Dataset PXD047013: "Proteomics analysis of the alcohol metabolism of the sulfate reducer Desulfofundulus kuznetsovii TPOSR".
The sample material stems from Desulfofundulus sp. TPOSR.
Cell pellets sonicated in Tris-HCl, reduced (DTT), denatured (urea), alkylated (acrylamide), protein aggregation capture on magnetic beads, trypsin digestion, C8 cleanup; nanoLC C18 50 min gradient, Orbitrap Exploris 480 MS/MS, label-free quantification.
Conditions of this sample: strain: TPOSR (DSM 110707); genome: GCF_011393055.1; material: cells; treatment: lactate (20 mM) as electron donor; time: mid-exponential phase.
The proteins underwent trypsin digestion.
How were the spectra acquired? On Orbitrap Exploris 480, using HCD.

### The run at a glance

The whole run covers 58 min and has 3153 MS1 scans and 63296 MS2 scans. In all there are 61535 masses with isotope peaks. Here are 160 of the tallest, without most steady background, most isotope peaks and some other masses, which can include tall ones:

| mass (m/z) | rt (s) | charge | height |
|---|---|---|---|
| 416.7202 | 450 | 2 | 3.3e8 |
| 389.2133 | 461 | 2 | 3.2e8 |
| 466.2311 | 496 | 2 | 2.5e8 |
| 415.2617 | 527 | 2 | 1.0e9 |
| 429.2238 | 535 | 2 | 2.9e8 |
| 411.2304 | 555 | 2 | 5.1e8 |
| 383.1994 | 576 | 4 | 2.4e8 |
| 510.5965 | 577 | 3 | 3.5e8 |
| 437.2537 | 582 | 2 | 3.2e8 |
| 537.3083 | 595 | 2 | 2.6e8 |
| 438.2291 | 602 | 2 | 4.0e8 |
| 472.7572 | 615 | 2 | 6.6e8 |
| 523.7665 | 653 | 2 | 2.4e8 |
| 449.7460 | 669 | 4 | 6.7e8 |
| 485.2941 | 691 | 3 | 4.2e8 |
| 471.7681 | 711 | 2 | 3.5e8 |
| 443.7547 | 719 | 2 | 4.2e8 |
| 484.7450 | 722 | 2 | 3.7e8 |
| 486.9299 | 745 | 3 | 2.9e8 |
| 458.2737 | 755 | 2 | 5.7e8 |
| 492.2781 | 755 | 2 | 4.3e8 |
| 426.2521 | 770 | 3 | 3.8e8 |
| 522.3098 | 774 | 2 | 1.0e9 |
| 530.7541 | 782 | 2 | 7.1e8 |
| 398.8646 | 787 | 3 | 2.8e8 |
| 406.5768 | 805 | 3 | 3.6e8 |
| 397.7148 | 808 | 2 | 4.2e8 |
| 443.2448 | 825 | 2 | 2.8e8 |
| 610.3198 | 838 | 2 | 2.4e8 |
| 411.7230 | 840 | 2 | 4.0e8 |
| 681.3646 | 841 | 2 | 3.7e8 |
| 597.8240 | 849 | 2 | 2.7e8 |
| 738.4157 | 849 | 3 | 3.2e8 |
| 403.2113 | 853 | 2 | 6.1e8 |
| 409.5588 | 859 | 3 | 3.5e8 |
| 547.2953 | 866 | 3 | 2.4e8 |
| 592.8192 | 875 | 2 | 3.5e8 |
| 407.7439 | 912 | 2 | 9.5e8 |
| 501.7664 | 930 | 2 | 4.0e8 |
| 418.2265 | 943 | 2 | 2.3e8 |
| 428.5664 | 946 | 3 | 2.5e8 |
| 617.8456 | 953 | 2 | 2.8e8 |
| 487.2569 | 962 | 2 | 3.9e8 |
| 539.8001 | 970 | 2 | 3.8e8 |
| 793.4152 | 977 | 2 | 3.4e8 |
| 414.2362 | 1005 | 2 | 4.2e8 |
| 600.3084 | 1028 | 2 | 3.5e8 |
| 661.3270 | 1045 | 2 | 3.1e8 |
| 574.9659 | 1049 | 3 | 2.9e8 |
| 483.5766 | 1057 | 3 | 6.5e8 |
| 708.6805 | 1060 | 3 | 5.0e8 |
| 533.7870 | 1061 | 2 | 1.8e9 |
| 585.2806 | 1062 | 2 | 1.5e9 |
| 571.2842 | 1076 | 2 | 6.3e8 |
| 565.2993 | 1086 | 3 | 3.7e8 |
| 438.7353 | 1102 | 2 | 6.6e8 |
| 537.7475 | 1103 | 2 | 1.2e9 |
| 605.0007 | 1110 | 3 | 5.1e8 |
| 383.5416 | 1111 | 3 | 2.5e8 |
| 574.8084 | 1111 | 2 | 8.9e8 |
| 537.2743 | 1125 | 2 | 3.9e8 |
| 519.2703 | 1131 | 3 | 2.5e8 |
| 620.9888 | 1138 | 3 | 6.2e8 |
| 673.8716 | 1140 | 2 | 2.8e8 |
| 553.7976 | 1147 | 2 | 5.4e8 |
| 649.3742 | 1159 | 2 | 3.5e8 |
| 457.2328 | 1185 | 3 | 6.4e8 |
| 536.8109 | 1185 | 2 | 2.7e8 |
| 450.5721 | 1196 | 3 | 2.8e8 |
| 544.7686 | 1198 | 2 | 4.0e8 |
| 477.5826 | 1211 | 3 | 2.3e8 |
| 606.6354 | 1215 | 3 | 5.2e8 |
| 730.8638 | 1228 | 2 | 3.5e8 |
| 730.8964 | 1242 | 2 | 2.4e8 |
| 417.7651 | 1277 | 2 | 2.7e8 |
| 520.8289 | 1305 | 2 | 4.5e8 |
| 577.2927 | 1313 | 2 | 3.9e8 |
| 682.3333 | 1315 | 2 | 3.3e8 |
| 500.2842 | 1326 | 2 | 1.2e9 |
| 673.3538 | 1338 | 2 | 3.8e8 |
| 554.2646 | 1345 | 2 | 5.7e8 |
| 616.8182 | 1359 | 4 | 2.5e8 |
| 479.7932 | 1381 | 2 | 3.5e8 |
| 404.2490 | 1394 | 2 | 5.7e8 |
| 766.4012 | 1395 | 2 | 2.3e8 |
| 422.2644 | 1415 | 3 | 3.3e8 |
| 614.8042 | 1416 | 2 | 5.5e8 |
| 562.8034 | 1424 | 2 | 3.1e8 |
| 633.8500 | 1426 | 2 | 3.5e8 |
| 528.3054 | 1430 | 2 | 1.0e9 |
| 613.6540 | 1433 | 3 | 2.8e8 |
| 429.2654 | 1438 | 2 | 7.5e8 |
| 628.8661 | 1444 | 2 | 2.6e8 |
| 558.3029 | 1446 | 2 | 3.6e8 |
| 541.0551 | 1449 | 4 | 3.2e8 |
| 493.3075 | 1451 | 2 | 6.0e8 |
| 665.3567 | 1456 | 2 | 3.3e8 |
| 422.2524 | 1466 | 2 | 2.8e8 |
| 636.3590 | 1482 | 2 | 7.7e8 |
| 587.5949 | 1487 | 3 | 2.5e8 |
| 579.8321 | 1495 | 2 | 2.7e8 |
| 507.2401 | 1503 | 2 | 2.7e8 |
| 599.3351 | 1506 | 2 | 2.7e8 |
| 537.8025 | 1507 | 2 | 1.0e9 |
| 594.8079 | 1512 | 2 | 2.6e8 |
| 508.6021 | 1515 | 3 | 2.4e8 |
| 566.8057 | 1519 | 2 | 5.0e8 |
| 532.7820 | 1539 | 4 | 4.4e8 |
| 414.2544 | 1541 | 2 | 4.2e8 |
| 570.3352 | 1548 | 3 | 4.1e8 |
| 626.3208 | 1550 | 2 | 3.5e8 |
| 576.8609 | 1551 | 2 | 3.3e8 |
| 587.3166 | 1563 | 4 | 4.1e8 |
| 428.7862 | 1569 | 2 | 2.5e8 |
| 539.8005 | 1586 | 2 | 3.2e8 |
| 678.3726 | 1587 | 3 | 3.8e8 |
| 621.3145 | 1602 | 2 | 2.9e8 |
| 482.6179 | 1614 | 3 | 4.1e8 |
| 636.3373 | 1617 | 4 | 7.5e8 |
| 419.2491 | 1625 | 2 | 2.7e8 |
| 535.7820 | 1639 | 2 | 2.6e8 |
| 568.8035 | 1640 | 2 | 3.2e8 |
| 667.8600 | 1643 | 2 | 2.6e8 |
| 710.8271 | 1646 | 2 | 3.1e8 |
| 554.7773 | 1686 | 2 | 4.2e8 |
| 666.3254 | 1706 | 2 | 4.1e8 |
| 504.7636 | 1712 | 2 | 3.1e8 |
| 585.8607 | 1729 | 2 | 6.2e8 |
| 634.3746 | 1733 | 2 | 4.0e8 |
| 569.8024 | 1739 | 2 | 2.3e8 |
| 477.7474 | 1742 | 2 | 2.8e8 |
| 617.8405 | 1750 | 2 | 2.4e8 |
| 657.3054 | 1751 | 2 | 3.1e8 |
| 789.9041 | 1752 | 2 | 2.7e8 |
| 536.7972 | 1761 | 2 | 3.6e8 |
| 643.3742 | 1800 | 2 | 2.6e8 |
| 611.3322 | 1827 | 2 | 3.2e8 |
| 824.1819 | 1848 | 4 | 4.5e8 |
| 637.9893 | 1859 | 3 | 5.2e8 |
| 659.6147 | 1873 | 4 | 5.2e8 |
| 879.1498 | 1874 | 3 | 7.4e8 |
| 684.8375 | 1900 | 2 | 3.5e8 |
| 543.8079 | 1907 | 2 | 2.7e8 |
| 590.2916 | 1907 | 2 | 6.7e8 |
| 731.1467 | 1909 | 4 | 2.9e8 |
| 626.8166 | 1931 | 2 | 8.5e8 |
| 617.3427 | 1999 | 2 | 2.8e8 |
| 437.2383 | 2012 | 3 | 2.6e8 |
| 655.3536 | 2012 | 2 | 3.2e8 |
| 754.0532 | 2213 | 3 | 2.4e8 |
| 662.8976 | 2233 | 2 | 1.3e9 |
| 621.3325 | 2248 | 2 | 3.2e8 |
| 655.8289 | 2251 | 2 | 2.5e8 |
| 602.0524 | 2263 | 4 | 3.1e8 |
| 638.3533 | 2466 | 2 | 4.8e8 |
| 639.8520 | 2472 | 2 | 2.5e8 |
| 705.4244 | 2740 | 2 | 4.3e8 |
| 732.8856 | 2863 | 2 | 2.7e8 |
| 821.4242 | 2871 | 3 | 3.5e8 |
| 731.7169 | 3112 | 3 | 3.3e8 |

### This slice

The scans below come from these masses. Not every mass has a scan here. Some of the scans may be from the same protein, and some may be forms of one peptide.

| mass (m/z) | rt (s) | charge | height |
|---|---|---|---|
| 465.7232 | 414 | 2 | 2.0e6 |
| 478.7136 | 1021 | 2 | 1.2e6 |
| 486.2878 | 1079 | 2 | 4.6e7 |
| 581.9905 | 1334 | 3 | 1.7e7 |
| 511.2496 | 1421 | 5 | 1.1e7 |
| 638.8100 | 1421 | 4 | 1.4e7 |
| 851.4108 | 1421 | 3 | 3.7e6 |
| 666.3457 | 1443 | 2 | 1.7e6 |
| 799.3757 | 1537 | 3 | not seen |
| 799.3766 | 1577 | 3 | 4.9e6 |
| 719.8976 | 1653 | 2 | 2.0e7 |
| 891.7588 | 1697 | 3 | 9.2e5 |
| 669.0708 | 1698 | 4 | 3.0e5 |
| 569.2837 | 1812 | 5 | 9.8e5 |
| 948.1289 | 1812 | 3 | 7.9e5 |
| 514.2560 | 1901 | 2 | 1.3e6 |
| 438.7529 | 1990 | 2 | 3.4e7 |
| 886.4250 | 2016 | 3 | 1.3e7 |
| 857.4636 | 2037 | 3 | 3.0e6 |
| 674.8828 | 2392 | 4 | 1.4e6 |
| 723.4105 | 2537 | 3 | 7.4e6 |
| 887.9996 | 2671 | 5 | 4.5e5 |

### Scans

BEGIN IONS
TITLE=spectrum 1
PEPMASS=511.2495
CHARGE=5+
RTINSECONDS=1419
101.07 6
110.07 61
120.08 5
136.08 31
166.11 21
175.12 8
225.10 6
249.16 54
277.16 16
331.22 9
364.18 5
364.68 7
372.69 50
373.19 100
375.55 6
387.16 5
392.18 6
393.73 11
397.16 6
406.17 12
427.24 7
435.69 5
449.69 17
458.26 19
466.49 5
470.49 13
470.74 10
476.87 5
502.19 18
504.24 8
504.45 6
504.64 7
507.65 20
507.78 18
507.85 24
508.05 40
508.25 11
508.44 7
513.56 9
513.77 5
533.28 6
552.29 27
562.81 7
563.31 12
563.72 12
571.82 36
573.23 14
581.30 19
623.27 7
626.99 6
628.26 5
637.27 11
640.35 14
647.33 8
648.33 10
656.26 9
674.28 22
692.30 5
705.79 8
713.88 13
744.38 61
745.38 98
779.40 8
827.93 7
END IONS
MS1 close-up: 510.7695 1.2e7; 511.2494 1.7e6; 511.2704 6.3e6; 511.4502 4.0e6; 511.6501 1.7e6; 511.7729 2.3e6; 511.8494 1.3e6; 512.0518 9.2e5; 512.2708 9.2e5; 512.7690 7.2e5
Annotation: 101.07 imm. Q; 110.07 imm. H; 120.08 imm. F; 166.11 y2²⁺; 175.12 y1; 225.10 int. HS; 331.22 y2; 387.16 b3; 393.73 y7²⁺; 397.16 b7-H2O²⁺; 406.17 b7²⁺; 427.24 y11³⁺; 449.69 b8²⁺; 458.26 y8²⁺; 502.19 b4; 507.65 p-H2O⁵⁺; 507.85 p-H2O⁵⁺ iso1; 508.05 p-H2O⁵⁺ iso2; 508.25 p-H2O⁵⁺ iso3; 552.29 y14³⁺; 562.81 y10-H2O²⁺; 563.31 y10-NH3²⁺; 571.82 y10²⁺; 573.23 b5; 581.30 y15³⁺; 626.99 y16³⁺; 628.26 b11-H2O²⁺; 637.27 b11²⁺; 640.35 y11²⁺; 656.26 b6-H2O; 674.28 b6; 713.88 y12²⁺; 779.40 y13²⁺; 827.93 y14²⁺
Ranked matches:
  RDDDATHSPMFHQVEGLAVDRR | 99%
Protein: Phenylalanine--tRNA ligase alpha subunit (pheS, A0A1M6F6U9, Desulfofundulus thermosubterraneus)

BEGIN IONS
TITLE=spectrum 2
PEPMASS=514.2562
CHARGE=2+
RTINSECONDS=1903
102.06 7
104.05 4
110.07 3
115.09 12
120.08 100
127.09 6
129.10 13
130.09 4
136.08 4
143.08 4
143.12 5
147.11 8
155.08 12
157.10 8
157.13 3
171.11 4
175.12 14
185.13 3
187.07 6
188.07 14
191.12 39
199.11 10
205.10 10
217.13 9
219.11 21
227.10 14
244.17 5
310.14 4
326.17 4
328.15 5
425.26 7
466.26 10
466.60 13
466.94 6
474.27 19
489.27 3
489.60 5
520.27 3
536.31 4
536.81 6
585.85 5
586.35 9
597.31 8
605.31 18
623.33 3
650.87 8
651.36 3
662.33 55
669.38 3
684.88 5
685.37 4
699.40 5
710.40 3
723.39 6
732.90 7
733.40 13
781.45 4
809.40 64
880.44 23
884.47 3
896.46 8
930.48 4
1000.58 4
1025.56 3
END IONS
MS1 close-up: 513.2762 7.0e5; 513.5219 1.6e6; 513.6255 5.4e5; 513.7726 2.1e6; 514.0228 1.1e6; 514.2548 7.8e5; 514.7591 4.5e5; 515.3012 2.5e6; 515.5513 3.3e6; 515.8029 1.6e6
Annotation: 102.06 imm. E; 104.05 imm. M; 120.08 imm. F; 143.12 int. GI-CO; 171.11 int. GI; 175.12 y1; 191.12 a2; 205.10 int. FG; 219.11 b2; 474.27 y4; 605.31 y5; 662.33 y6; 809.40 y7; 880.44 y8
Ranked matches:
  FAFGMGIER | 99%
Protein: Phenylalanine--tRNA ligase alpha subunit (pheS, A0A1M6F6U9, Desulfofundulus thermosubterraneus)

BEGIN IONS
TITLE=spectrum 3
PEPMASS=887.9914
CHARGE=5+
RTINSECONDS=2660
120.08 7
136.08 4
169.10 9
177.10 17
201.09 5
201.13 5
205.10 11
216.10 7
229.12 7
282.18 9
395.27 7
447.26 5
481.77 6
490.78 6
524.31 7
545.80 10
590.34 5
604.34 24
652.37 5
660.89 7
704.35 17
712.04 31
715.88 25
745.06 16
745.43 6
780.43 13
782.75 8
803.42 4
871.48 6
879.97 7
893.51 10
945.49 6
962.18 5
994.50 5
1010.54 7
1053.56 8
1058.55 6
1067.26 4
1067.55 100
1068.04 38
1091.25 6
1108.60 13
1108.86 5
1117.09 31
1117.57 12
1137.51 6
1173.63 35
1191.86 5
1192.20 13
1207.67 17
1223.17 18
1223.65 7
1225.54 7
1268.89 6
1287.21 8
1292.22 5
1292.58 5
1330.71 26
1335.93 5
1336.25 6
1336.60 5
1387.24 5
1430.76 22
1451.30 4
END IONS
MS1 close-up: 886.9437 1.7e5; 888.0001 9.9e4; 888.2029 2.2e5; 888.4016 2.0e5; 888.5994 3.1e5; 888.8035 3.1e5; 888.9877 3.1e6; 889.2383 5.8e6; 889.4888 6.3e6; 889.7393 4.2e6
Annotation: none
Ranked matches: unknown

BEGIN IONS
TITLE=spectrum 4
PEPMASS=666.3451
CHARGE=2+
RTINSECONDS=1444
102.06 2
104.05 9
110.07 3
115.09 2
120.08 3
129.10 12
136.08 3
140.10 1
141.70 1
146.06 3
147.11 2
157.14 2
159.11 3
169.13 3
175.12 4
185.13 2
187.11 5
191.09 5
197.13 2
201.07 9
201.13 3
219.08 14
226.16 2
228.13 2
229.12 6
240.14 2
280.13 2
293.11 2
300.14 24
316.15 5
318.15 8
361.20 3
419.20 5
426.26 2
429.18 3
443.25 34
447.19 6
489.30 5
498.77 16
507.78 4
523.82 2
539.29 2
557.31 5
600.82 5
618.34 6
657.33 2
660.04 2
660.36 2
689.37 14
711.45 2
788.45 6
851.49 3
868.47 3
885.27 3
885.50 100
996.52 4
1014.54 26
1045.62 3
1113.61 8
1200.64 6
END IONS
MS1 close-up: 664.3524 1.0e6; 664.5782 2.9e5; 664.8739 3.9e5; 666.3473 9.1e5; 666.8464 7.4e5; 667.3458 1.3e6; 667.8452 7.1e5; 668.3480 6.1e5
Annotation: 102.06 imm. E; 104.05 imm. M; 159.11 int. SV-CO; 169.13 int. PV-CO; 175.12 y1; 187.11 int. SV; 191.09 a2; 197.13 int. PV; 201.07 b2-H2O; 201.13 int. VE-CO; 219.08 b2; 229.12 int. VE; 300.14 b3-H2O; 316.15 int. SVE; 318.15 b3; 361.20 y2; 419.20 a4; 429.18 b4-H2O; 443.25 y7²⁺; 447.19 b4; 489.30 y3; 498.77 y8-H2O²⁺; 507.78 y8²⁺; 557.31 y9²⁺; 600.82 y10²⁺; 618.34 y4; 657.33 p-H2O²⁺; 689.37 y5; 788.45 y6; 868.47 y7-NH3; 885.50 y7; 996.52 y8-H2O; 1014.54 y8; 1113.61 y9; 1200.64 y10
Ranked matches:
  MSVEPVAEKWR | 99%
Protein: Transketolase (SAMN02745219_00565, A0A1M6C1U9, Desulfofundulus thermosubterraneus)

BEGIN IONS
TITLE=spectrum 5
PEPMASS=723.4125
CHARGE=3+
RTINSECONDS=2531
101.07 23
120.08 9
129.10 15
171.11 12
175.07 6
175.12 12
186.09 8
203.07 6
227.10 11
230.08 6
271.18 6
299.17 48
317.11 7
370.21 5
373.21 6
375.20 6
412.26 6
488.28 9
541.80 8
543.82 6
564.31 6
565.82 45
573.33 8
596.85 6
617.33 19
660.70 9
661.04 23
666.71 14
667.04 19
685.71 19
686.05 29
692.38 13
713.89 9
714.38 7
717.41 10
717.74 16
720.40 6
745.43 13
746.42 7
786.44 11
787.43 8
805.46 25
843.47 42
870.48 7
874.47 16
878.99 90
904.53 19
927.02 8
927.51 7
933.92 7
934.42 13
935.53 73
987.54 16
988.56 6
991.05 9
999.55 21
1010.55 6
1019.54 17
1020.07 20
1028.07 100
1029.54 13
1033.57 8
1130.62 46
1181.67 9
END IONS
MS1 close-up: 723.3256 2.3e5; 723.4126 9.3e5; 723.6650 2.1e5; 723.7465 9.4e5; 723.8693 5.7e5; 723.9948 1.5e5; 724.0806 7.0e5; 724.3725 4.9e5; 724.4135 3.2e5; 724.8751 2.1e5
Annotation: 101.07 imm. Q; 171.11 b2; 175.12 y1; 186.09 int. GQ; 271.18 a3; 299.17 b3; 370.21 int. GQLA; 373.21 y6²⁺; 375.20 y3; 412.26 b4; 488.28 y4; 541.80 b10²⁺; 543.82 y9²⁺; 617.33 y5; 666.71 y17³⁺; 685.71 y18³⁺; 686.05 y18³⁺ iso1; 717.41 p-H2O³⁺; 717.74 p-NH3³⁺; 745.43 y6; 786.44 y13²⁺; 843.47 y14²⁺; 870.48 y15-NH3²⁺; 874.47 y7; 878.99 y15²⁺; 927.02 y16-NH3²⁺; 935.53 y16²⁺; 987.54 y8; 988.56 b18-H2O²⁺; 991.05 y17-NH3²⁺; 999.55 y17²⁺; 1019.54 y18-NH3²⁺; 1028.07 y18²⁺; 1181.67 b11
Ranked matches:
  IGQLANSIREVLEKELAER | 99%
Protein: Phenylalanine--tRNA ligase alpha subunit (pheS, A0A1M6F6U9, Desulfofundulus thermosubterraneus)
Likely also present: DGGSPEVIQEIFR, charge 2, m/z 723.87; its peaks: 230.08 b3; 317.11 b4; 805.46 y6; 904.53 y7; 1033.57 y8; 1130.62 y9

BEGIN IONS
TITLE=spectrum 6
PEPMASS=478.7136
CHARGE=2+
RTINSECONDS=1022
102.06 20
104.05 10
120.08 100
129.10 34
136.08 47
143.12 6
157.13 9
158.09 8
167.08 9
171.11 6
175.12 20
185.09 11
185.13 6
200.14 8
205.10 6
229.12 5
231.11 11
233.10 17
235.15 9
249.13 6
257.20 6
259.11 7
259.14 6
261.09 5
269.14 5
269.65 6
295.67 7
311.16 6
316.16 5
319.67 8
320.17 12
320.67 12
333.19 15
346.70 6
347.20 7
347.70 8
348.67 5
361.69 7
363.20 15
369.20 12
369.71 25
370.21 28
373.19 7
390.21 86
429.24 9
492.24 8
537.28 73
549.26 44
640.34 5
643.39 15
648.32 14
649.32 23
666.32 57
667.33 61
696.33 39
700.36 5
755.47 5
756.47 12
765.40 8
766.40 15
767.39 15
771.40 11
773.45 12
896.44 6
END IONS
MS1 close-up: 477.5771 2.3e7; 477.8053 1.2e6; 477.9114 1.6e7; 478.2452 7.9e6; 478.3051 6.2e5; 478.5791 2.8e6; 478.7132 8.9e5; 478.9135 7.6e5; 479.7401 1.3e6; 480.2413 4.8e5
Annotation: 102.06 a1; 104.05 imm. M; 120.08 imm. F; 158.09 y1-NH3; 175.12 y1; 233.10 a2; 259.14 y2-NH3; 261.09 b2; 348.67 y6²⁺; 363.20 y3; 492.24 y4; 549.26 y5; 696.33 y6
Ranked matches:
  EMFGESTR | 98%
Protein: Phenylalanine--tRNA ligase alpha subunit (pheS, A0A1M6F6U9, Desulfofundulus thermosubterraneus)
Likely also present: KKDMYVEFGGTR, charge 3, m/z 477.58; its peaks: 257.20 b2; 333.19 y3; 390.21 y4; 537.28 y5; 666.32 y6; 765.40 b6

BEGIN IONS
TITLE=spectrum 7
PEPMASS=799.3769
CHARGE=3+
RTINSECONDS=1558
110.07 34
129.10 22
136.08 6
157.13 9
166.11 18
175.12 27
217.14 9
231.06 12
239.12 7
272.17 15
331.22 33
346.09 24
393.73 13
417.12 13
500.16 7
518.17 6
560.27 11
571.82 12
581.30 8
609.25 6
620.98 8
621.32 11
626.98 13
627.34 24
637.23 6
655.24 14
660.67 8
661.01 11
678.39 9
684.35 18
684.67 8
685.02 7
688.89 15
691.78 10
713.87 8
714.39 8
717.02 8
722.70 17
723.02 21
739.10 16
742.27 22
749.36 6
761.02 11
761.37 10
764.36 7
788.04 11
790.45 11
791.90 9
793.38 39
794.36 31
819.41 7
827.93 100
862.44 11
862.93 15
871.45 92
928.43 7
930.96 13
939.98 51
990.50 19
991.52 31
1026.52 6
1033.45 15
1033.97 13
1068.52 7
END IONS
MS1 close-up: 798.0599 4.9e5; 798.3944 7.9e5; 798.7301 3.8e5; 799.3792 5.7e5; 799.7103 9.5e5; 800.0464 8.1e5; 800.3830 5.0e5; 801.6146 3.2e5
Against scan 1, this peptide measures about 156.10 Da lighter. The peaks in common include scan 1's y1, y2, y2²⁺, y7²⁺, y10²⁺ and y14²⁺. Moved by the same mass: scan 1's b3 to 231.06 (b2 here), b4 to 346.09 (b3 here), b5 to 417.12 (b4 here), b6 to 518.17 (b5 here).
Annotation: 110.07 imm. H; 166.11 y2²⁺; 175.12 y1; 231.06 b2; 239.12 int. TH; 331.22 y2; 346.09 b3; 393.73 y7²⁺; 417.12 b4; 500.16 b5-H2O; 518.17 b5; 571.82 y10²⁺; 637.23 b6-H2O; 655.24 b6; 684.35 y18³⁺; 691.78 b12²⁺; 742.27 b7; 793.38 p-H2O³⁺; 819.41 y14-NH3²⁺; 827.93 y14²⁺; 862.44 y15-H2O²⁺; 862.93 y15-NH3²⁺; 871.45 y15²⁺; 930.96 y16-H2O²⁺; 939.98 y16²⁺; 990.50 y17²⁺; 1033.45 b19²⁺
Ranked matches:
  DDDATHSPMFHQVEGLAVDRR | 99%
Protein: Phenylalanine--tRNA ligase alpha subunit (pheS, A0A1M6F6U9, Desulfofundulus thermosubterraneus)

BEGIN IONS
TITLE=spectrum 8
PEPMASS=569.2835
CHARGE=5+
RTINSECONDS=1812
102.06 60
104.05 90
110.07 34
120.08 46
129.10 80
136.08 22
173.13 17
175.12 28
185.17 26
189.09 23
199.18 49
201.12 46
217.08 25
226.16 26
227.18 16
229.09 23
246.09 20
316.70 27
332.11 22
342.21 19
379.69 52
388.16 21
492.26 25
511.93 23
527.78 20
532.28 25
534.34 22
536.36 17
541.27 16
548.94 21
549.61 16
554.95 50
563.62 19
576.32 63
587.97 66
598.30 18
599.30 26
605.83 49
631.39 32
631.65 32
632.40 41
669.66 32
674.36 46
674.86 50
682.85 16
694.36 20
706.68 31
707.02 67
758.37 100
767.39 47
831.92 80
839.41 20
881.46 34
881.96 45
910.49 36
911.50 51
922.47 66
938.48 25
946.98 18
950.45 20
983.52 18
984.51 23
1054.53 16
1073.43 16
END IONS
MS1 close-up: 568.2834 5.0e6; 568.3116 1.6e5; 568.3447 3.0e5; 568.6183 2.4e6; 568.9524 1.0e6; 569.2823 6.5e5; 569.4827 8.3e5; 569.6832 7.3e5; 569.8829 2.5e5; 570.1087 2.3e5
Annotation: none
Ranked matches: not identified

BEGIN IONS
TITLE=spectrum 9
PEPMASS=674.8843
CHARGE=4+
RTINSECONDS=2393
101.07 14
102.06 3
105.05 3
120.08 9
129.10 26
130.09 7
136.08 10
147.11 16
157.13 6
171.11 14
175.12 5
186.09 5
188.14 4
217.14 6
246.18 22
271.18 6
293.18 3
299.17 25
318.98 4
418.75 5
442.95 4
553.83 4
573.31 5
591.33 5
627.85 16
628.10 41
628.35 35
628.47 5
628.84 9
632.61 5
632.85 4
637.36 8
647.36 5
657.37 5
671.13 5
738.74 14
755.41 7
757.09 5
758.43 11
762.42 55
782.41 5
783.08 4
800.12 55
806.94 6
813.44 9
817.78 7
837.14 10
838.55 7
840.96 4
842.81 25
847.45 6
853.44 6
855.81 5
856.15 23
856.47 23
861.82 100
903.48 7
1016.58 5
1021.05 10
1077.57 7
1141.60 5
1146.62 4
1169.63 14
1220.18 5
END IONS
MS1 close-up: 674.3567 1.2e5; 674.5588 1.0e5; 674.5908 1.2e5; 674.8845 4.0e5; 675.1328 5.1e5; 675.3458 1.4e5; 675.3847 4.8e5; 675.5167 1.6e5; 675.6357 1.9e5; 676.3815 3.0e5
Against scan 5, the neutral mass is about 528.29 Da heavier. The peaks in common include that scan's b2 and b3. Shifted by that mass, divided by the ion's charge: scan 5's y3 to 903.48 (y8 here), y4 to 1016.58 (y9 here), y6²⁺ to 637.36 (y11²⁺ here), y17³⁺ to 842.81 (y22³⁺ here), y18³⁺ to 861.82 (y23³⁺ here).
Annotation: 101.07 imm. Q; 102.06 imm. E; 129.10 y1-H2O; 130.09 y1-NH3; 147.11 y1; 171.11 b2; 186.09 int. GQ; 246.18 y2; 271.18 a3; 299.17 b3; 573.31 y10²⁺; 591.33 b11²⁺; 628.35 y11-H2O²⁺; 628.84 y11-NH3²⁺; 637.36 y11²⁺; 738.74 y19³⁺; 758.43 y13²⁺; 762.42 y20³⁺; 800.12 y21³⁺; 817.78 b22³⁺; 840.96 b15²⁺; 842.81 y22³⁺; 861.82 y23³⁺; 903.48 y8; 1016.58 y9
Ranked matches:
  IGQLANSIREVLEKELAERTAEVK | 99%
Protein: Phenylalanine--tRNA ligase alpha subunit (pheS, A0A1M6F6U9, Desulfofundulus thermosubterraneus)

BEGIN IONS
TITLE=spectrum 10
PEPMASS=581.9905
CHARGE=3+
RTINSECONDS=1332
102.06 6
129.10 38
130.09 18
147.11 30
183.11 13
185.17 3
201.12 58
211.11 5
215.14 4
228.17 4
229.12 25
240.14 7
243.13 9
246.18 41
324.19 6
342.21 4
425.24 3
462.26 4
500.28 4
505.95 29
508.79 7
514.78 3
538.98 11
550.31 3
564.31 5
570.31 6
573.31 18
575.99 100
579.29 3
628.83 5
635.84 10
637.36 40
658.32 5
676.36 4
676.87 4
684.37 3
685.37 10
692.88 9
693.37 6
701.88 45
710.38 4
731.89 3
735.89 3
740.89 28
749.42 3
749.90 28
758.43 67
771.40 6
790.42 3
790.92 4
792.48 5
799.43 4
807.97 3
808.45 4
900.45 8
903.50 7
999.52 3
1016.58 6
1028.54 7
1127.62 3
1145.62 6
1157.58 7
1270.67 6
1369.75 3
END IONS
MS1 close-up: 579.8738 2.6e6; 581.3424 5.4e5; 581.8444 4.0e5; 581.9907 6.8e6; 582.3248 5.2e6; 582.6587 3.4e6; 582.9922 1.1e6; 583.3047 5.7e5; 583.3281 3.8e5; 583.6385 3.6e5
Relative to scan 9, the neutral mass is about 952.56 Da lighter. Shared peaks include scan 9's y1, y2, y9, y10²⁺, y11²⁺ and y13²⁺.
Annotation: 102.06 a1; 129.10 y1-H2O; 130.09 y1-NH3; 147.11 y1; 201.12 a2; 211.11 b2-H2O; 215.14 int. LE-CO; 228.17 y2-H2O; 229.12 b2; 243.13 int. LE; 246.18 y2; 324.19 b3-H2O; 342.21 b3; 500.28 y9-NH3²⁺; 505.95 y13³⁺; 508.79 y9²⁺; 538.98 y14³⁺; 564.31 y10-H2O²⁺; 573.31 y10²⁺; 575.99 p-H2O³⁺; 637.36 y11²⁺; 676.36 b12-H2O²⁺; 676.87 b12-H2O²⁺ iso1; 685.37 b12²⁺; 692.88 y12-H2O²⁺; 693.37 y12-NH3²⁺; 701.88 y12²⁺; 710.38 b6-H2O; 740.89 b13-H2O²⁺; 749.42 y13-H2O²⁺; 749.90 b13²⁺; 758.43 y13²⁺; 790.42 b14-H2O²⁺; 790.92 b14-NH3²⁺; 799.43 b14²⁺; 807.97 y14²⁺; 903.50 y8; 1016.58 y9; 1127.62 y10-H2O; 1145.62 y10; 1369.75 b12
Ranked matches:
  EVLEKELAERTAEVK | 99%
Protein: Phenylalanine--tRNA ligase alpha subunit (pheS, A0A1M6F6U9, Desulfofundulus thermosubterraneus)

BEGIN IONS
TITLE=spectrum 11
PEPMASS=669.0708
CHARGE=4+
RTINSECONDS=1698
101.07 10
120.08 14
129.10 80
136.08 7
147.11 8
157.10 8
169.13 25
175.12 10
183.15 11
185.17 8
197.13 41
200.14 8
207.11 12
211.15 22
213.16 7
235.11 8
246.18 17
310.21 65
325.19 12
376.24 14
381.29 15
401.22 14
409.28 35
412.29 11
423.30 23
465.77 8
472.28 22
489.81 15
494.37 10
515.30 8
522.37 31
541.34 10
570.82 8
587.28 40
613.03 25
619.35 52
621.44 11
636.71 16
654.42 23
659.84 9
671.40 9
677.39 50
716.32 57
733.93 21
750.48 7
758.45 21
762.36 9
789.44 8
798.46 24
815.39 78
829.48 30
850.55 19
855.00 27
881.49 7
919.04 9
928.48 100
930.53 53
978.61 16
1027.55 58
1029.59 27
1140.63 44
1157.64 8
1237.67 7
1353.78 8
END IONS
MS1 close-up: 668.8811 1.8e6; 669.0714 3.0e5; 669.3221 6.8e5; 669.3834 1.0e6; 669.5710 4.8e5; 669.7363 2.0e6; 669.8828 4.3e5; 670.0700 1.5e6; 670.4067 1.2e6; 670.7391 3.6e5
Annotation: none
Ranked matches: no reliable match

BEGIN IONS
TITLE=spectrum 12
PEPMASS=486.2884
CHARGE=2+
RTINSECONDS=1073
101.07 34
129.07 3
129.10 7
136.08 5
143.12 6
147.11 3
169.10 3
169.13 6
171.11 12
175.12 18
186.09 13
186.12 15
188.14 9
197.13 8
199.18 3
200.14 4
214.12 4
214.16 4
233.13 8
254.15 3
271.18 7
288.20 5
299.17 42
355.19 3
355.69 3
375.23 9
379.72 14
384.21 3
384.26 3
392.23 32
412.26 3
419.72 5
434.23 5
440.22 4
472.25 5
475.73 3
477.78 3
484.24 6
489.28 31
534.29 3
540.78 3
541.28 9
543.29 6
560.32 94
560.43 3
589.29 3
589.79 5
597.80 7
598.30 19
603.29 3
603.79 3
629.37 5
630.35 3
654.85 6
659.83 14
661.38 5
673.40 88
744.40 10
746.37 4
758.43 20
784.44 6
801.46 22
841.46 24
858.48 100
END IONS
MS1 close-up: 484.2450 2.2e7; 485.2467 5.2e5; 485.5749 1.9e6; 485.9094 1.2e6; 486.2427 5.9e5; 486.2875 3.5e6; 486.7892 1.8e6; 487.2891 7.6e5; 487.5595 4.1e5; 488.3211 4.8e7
Compared with scan 5, the neutral mass is about 1196.65 Da lighter. Recurring here: that scan's b2, b3, b4 and y1.
Annotation: 101.07 imm. Q; 143.12 a2; 171.11 b2; 175.12 y1; 186.09 int. GQ; 271.18 a3; 288.20 y2; 299.17 b3; 375.23 y3; 384.26 a4; 392.23 y7-H2O²⁺; 412.26 b4; 472.25 y4-NH3; 477.78 p-NH3²⁺; 489.28 y4; 543.29 y5-NH3; 560.32 y5; 673.40 y6; 784.44 y7-NH3; 801.46 y7; 841.46 y8-NH3; 858.48 y8
Ranked matches:
  IGQLANSIR | 99%
Protein: Phenylalanine--tRNA ligase alpha subunit (pheS, A0A1M6F6U9, Desulfofundulus thermosubterraneus)

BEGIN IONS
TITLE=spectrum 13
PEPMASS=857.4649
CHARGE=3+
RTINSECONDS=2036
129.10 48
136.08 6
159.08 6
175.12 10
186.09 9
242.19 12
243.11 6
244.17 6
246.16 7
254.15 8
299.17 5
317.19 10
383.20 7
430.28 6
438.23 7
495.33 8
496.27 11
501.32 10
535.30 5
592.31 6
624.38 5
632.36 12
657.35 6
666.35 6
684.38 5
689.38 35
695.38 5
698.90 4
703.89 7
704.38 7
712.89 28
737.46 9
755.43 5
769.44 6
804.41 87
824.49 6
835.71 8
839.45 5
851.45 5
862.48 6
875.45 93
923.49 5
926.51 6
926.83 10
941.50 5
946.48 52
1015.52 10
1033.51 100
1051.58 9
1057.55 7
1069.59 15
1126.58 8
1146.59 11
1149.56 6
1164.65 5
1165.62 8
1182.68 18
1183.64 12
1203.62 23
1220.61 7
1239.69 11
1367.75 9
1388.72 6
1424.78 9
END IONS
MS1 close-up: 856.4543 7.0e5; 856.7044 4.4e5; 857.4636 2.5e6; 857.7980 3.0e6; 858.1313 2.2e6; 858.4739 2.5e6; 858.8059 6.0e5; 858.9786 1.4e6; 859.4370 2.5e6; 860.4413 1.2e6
Annotation: 159.08 int. TG; 175.12 y1; 186.09 int. GQ; 242.19 b2; 243.11 int. GQG; 246.16 y2; 254.15 int. PGV; 299.17 int. LGQ; 317.19 y3; 383.20 int. PGVE; 430.28 y4; 438.23 y9²⁺; 495.33 b5; 501.32 y5; 535.30 b11²⁺; 624.38 b6; 632.36 y6; 684.38 b14²⁺; 689.38 y7; 703.89 b15-H2O²⁺; 704.38 b15-NH3²⁺; 712.89 b15²⁺; 737.46 b7; 769.44 b16²⁺; 804.41 y8; 824.49 b8; 851.45 p-H2O³⁺; 875.45 y9; 941.50 b20²⁺; 946.48 y10; 1015.52 y11-H2O; 1033.51 y11; 1051.58 b11-H2O; 1069.59 b11; 1146.59 y12; 1182.68 b12; 1203.62 y13; 1239.69 b13; 1367.75 b14; 1388.72 y15; 1424.78 b15
Ranked matches:
  KLPGVELSTGSLGQGLSAAN[Deamidated]GMALAAR | 99%
Protein: Transketolase (SAMN02745219_00565, A0A1M6C1U9, Desulfofundulus thermosubterraneus)

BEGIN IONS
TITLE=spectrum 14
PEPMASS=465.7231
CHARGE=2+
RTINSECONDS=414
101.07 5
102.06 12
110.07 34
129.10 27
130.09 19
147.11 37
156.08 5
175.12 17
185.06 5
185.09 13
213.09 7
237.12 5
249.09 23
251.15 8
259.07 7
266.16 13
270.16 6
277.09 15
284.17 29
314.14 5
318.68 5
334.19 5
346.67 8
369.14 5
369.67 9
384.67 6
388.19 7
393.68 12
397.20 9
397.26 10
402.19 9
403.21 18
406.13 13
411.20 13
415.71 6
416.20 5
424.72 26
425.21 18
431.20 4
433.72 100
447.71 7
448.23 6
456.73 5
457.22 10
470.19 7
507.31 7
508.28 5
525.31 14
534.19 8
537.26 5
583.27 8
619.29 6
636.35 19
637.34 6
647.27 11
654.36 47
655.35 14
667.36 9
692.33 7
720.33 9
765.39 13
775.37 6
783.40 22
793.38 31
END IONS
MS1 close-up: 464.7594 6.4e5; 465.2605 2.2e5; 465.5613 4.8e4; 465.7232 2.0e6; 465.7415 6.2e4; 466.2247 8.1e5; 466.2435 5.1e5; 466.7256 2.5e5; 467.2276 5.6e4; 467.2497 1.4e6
Annotation: 101.07 imm. Q; 102.06 imm. E; 110.07 imm. H; 129.10 y1-H2O; 130.09 y1-NH3; 147.11 y1; 213.09 b2-CH4SO; 249.09 a2; 251.15 int. LH; 259.07 b2-H2O; 266.16 y2-H2O; 277.09 b2; 284.17 y2; 318.68 y5-H2O²⁺; 397.26 y3; 406.13 b3; 433.72 p-CH4SO²⁺; 470.19 b4-CH4SO; 507.31 y4-H2O; 525.31 y4; 534.19 b4; 583.27 b5-CH4SO; 636.35 y5-H2O; 637.34 y5-NH3; 647.27 b5; 654.36 y5; 720.33 b6-CH4SO; 765.39 y6-H2O; 783.40 y6
Ranked matches:
  M[Oxidation]EEQLHK | 99%
Protein: Phenylalanine--tRNA ligase alpha subunit (pheS, A0A1M6F6U9, Desulfofundulus thermosubterraneus)

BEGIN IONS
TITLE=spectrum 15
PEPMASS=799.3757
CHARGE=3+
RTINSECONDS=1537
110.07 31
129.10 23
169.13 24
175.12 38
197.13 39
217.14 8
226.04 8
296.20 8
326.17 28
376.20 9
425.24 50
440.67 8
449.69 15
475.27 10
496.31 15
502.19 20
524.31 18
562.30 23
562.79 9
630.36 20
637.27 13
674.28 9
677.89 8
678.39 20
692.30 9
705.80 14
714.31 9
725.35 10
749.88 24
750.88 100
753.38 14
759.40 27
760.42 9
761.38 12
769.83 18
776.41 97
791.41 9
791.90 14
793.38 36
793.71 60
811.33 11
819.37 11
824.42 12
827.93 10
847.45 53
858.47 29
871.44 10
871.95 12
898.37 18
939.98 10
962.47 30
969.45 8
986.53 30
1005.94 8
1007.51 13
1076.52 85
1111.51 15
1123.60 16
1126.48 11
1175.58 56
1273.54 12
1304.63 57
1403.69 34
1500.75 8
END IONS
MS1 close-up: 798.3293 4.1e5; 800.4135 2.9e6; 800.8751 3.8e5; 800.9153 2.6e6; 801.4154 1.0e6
Relative to scan 1, the neutral mass is about 156.11 Da lighter. The peaks in common include scan 1's b4, b6, b8²⁺, b11²⁺ and y1. Shifted by that mass, divided by the ion's charge: that scan's y11²⁺ to 562.30 (y10²⁺ here), y14²⁺ to 749.88 (y13²⁺ here).
Annotation: 110.07 imm. H; 175.12 y1; 440.67 b8-H2O²⁺; 449.69 b8²⁺; 502.19 b4; 562.30 y10²⁺; 630.36 y6; 637.27 b11²⁺; 674.28 b6; 705.80 b12²⁺; 749.88 y13²⁺; 759.40 y7; 769.83 b13²⁺; 793.38 y14²⁺; 793.71 p-NH3³⁺; 811.33 b7; 819.37 b14²⁺; 858.47 y8; 898.37 b8; 986.53 y9; 1111.51 b20²⁺; 1123.60 y10; 1126.48 b10; 1273.54 b11
Ranked matches:
  RDDDATHSPMFHQVEGLAVDR | 99%
Protein: Phenylalanine--tRNA ligase alpha subunit (pheS, A0A1M6F6U9, Desulfofundulus thermosubterraneus)

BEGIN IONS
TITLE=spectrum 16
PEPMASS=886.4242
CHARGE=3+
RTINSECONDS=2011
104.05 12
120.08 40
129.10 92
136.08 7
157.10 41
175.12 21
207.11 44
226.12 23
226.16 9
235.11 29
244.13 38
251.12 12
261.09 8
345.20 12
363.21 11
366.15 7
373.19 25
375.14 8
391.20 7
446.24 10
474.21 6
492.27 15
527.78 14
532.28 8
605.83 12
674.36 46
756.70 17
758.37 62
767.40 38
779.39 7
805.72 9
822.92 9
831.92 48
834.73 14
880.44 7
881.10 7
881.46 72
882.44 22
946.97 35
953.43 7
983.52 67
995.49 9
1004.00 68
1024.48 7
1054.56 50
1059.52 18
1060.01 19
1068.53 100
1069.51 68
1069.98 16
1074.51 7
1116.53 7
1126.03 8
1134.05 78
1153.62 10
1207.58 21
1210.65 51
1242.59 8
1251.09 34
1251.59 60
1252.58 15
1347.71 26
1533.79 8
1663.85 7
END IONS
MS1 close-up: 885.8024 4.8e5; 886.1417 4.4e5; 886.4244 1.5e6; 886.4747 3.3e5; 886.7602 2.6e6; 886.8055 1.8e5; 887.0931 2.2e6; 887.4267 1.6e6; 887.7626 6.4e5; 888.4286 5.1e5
Annotation: none
Ranked matches: no confident match

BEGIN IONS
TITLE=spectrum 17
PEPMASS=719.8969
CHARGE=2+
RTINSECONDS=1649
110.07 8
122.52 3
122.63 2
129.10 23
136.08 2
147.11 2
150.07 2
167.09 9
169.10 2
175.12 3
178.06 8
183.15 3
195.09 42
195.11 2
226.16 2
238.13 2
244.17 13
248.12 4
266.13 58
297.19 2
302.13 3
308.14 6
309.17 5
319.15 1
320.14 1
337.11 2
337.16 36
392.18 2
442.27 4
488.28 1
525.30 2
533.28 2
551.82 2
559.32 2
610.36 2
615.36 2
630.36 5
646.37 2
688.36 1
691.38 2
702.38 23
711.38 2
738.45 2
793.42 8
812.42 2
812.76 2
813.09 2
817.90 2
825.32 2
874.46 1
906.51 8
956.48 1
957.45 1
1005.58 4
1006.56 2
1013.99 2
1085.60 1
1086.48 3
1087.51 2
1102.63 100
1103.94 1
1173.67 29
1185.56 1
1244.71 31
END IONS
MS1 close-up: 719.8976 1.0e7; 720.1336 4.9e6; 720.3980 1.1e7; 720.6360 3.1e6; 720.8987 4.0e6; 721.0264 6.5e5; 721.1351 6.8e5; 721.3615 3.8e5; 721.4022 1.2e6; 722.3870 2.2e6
Annotation: 110.07 imm. H; 136.08 imm. Y; 167.09 a2; 169.10 int. AP; 175.12 y1; 195.09 b2; 238.13 a3; 248.12 b3-H2O; 266.13 b3; 309.17 a4; 319.15 b4-H2O; 337.16 b4; 488.28 y4; 533.28 b6; 551.82 y10²⁺; 559.32 y5; 615.36 int. PVLYAA; 630.36 y6; 646.37 b7; 691.38 y13²⁺; 711.38 p-NH3²⁺; 793.42 y7; 906.51 y8; 1005.58 y9; 1085.60 y10-NH3; 1102.63 y10; 1173.67 y11; 1244.71 y12
Ranked matches:
  GHAAPVLYAALAER | 99%
Protein: Transketolase (SAMN02745219_00565, A0A1M6C1U9, Desulfofundulus thermosubterraneus)
Likely also present: KVVDPAKIDYLVVNHVEMDHSGSVPK, charge 4, m/z 719.88; its peaks: 147.11 y1; 244.17 y2; 442.27 b4; 610.36 b6; 738.45 b7; 957.45 y9; 1185.56 y11

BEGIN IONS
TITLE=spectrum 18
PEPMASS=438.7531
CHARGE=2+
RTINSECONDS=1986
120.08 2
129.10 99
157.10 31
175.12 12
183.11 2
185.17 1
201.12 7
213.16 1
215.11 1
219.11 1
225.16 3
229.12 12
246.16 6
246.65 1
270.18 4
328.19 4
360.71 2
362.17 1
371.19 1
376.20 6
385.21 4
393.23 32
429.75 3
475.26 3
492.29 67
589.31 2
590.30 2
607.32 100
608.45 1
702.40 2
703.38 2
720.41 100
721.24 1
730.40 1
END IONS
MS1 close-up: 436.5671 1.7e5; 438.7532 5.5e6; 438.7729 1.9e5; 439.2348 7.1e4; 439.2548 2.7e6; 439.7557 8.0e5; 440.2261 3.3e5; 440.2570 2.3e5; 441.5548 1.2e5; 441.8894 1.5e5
Annotation: 120.08 imm. F; 129.10 a2; 157.10 b2; 175.12 y1; 185.17 int. VL-CO; 201.12 int. LD-CO; 213.16 int. VL; 215.11 int. DV; 219.11 int. FA; 229.12 int. LD; 246.16 y2; 246.65 y4²⁺; 270.18 b3; 328.19 int. VLD; 360.71 y6²⁺; 362.17 int. DVF; 376.20 y3-NH3; 385.21 b4; 393.23 y3; 429.75 p-H2O²⁺; 475.26 y4-NH3; 492.29 y4; 589.31 y5-H2O; 590.30 y5-NH3; 607.32 y5; 702.40 y6-H2O; 703.38 y6-NH3; 720.41 y6
Ranked matches:
  GVLDVFAR | 99%
Protein: Phenylalanine--tRNA ligase alpha subunit (pheS, A0A1M6F6U9, Desulfofundulus thermosubterraneus)

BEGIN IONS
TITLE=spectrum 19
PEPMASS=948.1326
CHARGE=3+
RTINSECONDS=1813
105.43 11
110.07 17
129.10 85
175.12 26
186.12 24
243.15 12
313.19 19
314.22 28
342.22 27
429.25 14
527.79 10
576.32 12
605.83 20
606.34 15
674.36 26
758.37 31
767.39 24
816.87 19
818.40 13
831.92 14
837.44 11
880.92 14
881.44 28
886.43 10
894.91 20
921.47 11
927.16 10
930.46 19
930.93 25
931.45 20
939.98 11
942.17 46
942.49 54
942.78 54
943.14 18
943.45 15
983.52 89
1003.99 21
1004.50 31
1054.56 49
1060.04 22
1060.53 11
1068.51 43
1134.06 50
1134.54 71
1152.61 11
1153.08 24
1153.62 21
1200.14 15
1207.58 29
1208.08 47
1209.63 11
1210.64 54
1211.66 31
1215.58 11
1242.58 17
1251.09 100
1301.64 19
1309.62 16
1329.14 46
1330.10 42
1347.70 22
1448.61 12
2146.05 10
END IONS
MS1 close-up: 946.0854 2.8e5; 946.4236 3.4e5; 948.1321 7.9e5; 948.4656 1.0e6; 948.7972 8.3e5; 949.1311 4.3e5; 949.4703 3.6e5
Annotation: none
Ranked matches: no peptide assigned

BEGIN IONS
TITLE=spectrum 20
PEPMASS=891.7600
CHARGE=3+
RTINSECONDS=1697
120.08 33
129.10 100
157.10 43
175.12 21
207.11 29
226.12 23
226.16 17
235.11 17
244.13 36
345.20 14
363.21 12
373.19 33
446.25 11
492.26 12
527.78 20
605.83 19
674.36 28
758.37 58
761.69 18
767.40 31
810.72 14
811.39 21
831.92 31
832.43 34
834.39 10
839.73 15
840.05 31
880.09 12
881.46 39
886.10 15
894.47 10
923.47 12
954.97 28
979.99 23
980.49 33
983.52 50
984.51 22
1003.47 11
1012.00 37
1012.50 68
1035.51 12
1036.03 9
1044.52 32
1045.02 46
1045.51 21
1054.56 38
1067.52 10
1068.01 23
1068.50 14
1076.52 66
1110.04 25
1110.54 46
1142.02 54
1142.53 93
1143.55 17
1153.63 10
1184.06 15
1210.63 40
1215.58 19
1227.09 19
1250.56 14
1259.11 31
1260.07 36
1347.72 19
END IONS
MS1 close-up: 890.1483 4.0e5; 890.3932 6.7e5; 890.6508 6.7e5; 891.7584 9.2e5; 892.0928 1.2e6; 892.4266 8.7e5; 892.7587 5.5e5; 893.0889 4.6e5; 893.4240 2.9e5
Annotation: none
Ranked matches: unidentified

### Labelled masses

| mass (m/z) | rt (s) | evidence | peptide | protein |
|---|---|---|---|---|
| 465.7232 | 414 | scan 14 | M[Oxidation]EEQLHK | pheS |
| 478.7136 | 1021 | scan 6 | EMFGESTR | pheS |
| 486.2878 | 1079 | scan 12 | IGQLANSIR | pheS |
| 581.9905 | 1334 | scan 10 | EVLEKELAERTAEVK | pheS |
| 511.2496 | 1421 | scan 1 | RDDDATHSPMFHQVEGLAVDRR | pheS |
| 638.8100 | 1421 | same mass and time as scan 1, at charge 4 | RDDDATHSPMFHQVEGLAVDRR | pheS |
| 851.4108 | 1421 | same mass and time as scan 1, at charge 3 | RDDDATHSPMFHQVEGLAVDRR | pheS |
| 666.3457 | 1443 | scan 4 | MSVEPVAEKWR | Transketolase (A0A1M6C1U9) |
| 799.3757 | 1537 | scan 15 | RDDDATHSPMFHQVEGLAVDR | pheS |
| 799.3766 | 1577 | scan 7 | DDDATHSPMFHQVEGLAVDRR | pheS |
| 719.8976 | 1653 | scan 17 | GHAAPVLYAALAER | Transketolase (A0A1M6C1U9) |
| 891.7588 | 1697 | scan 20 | not assigned | - |
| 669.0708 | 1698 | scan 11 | not assigned | - |
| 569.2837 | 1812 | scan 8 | not assigned | - |
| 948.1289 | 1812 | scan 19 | not assigned | - |
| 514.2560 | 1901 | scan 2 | FAFGMGIER | pheS |
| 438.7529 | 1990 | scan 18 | GVLDVFAR | pheS |
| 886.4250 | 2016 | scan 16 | not assigned | - |
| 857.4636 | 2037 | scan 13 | KLPGVELSTGSLGQGLSAAN[Deamidated]GMALAAR | Transketolase (A0A1M6C1U9) |
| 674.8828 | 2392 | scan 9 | IGQLANSIREVLEKELAERTAEVK | pheS |
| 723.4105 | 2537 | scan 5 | IGQLANSIREVLEKELAER | pheS |
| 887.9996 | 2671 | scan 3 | not assigned | - |

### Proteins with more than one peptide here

- Scans 1, 2, 5, 6, 7, 9, 10, 12, 14, 15 and 18: 11 peptides of Phenylalanine--tRNA ligase alpha subunit (pheS, A0A1M6F6U9, Desulfofundulus thermosubterraneus). These scans cover residues 1-7, 57-80, 199-220, 228-243 and 307-315 of its 340 residues.
- Scans 4, 13 and 17: 3 peptides of Transketolase (SAMN02745219_00565, A0A1M6C1U9, Desulfofundulus thermosubterraneus). These scans cover residues 70-83, 109-135 and 191-201 of its 272 residues.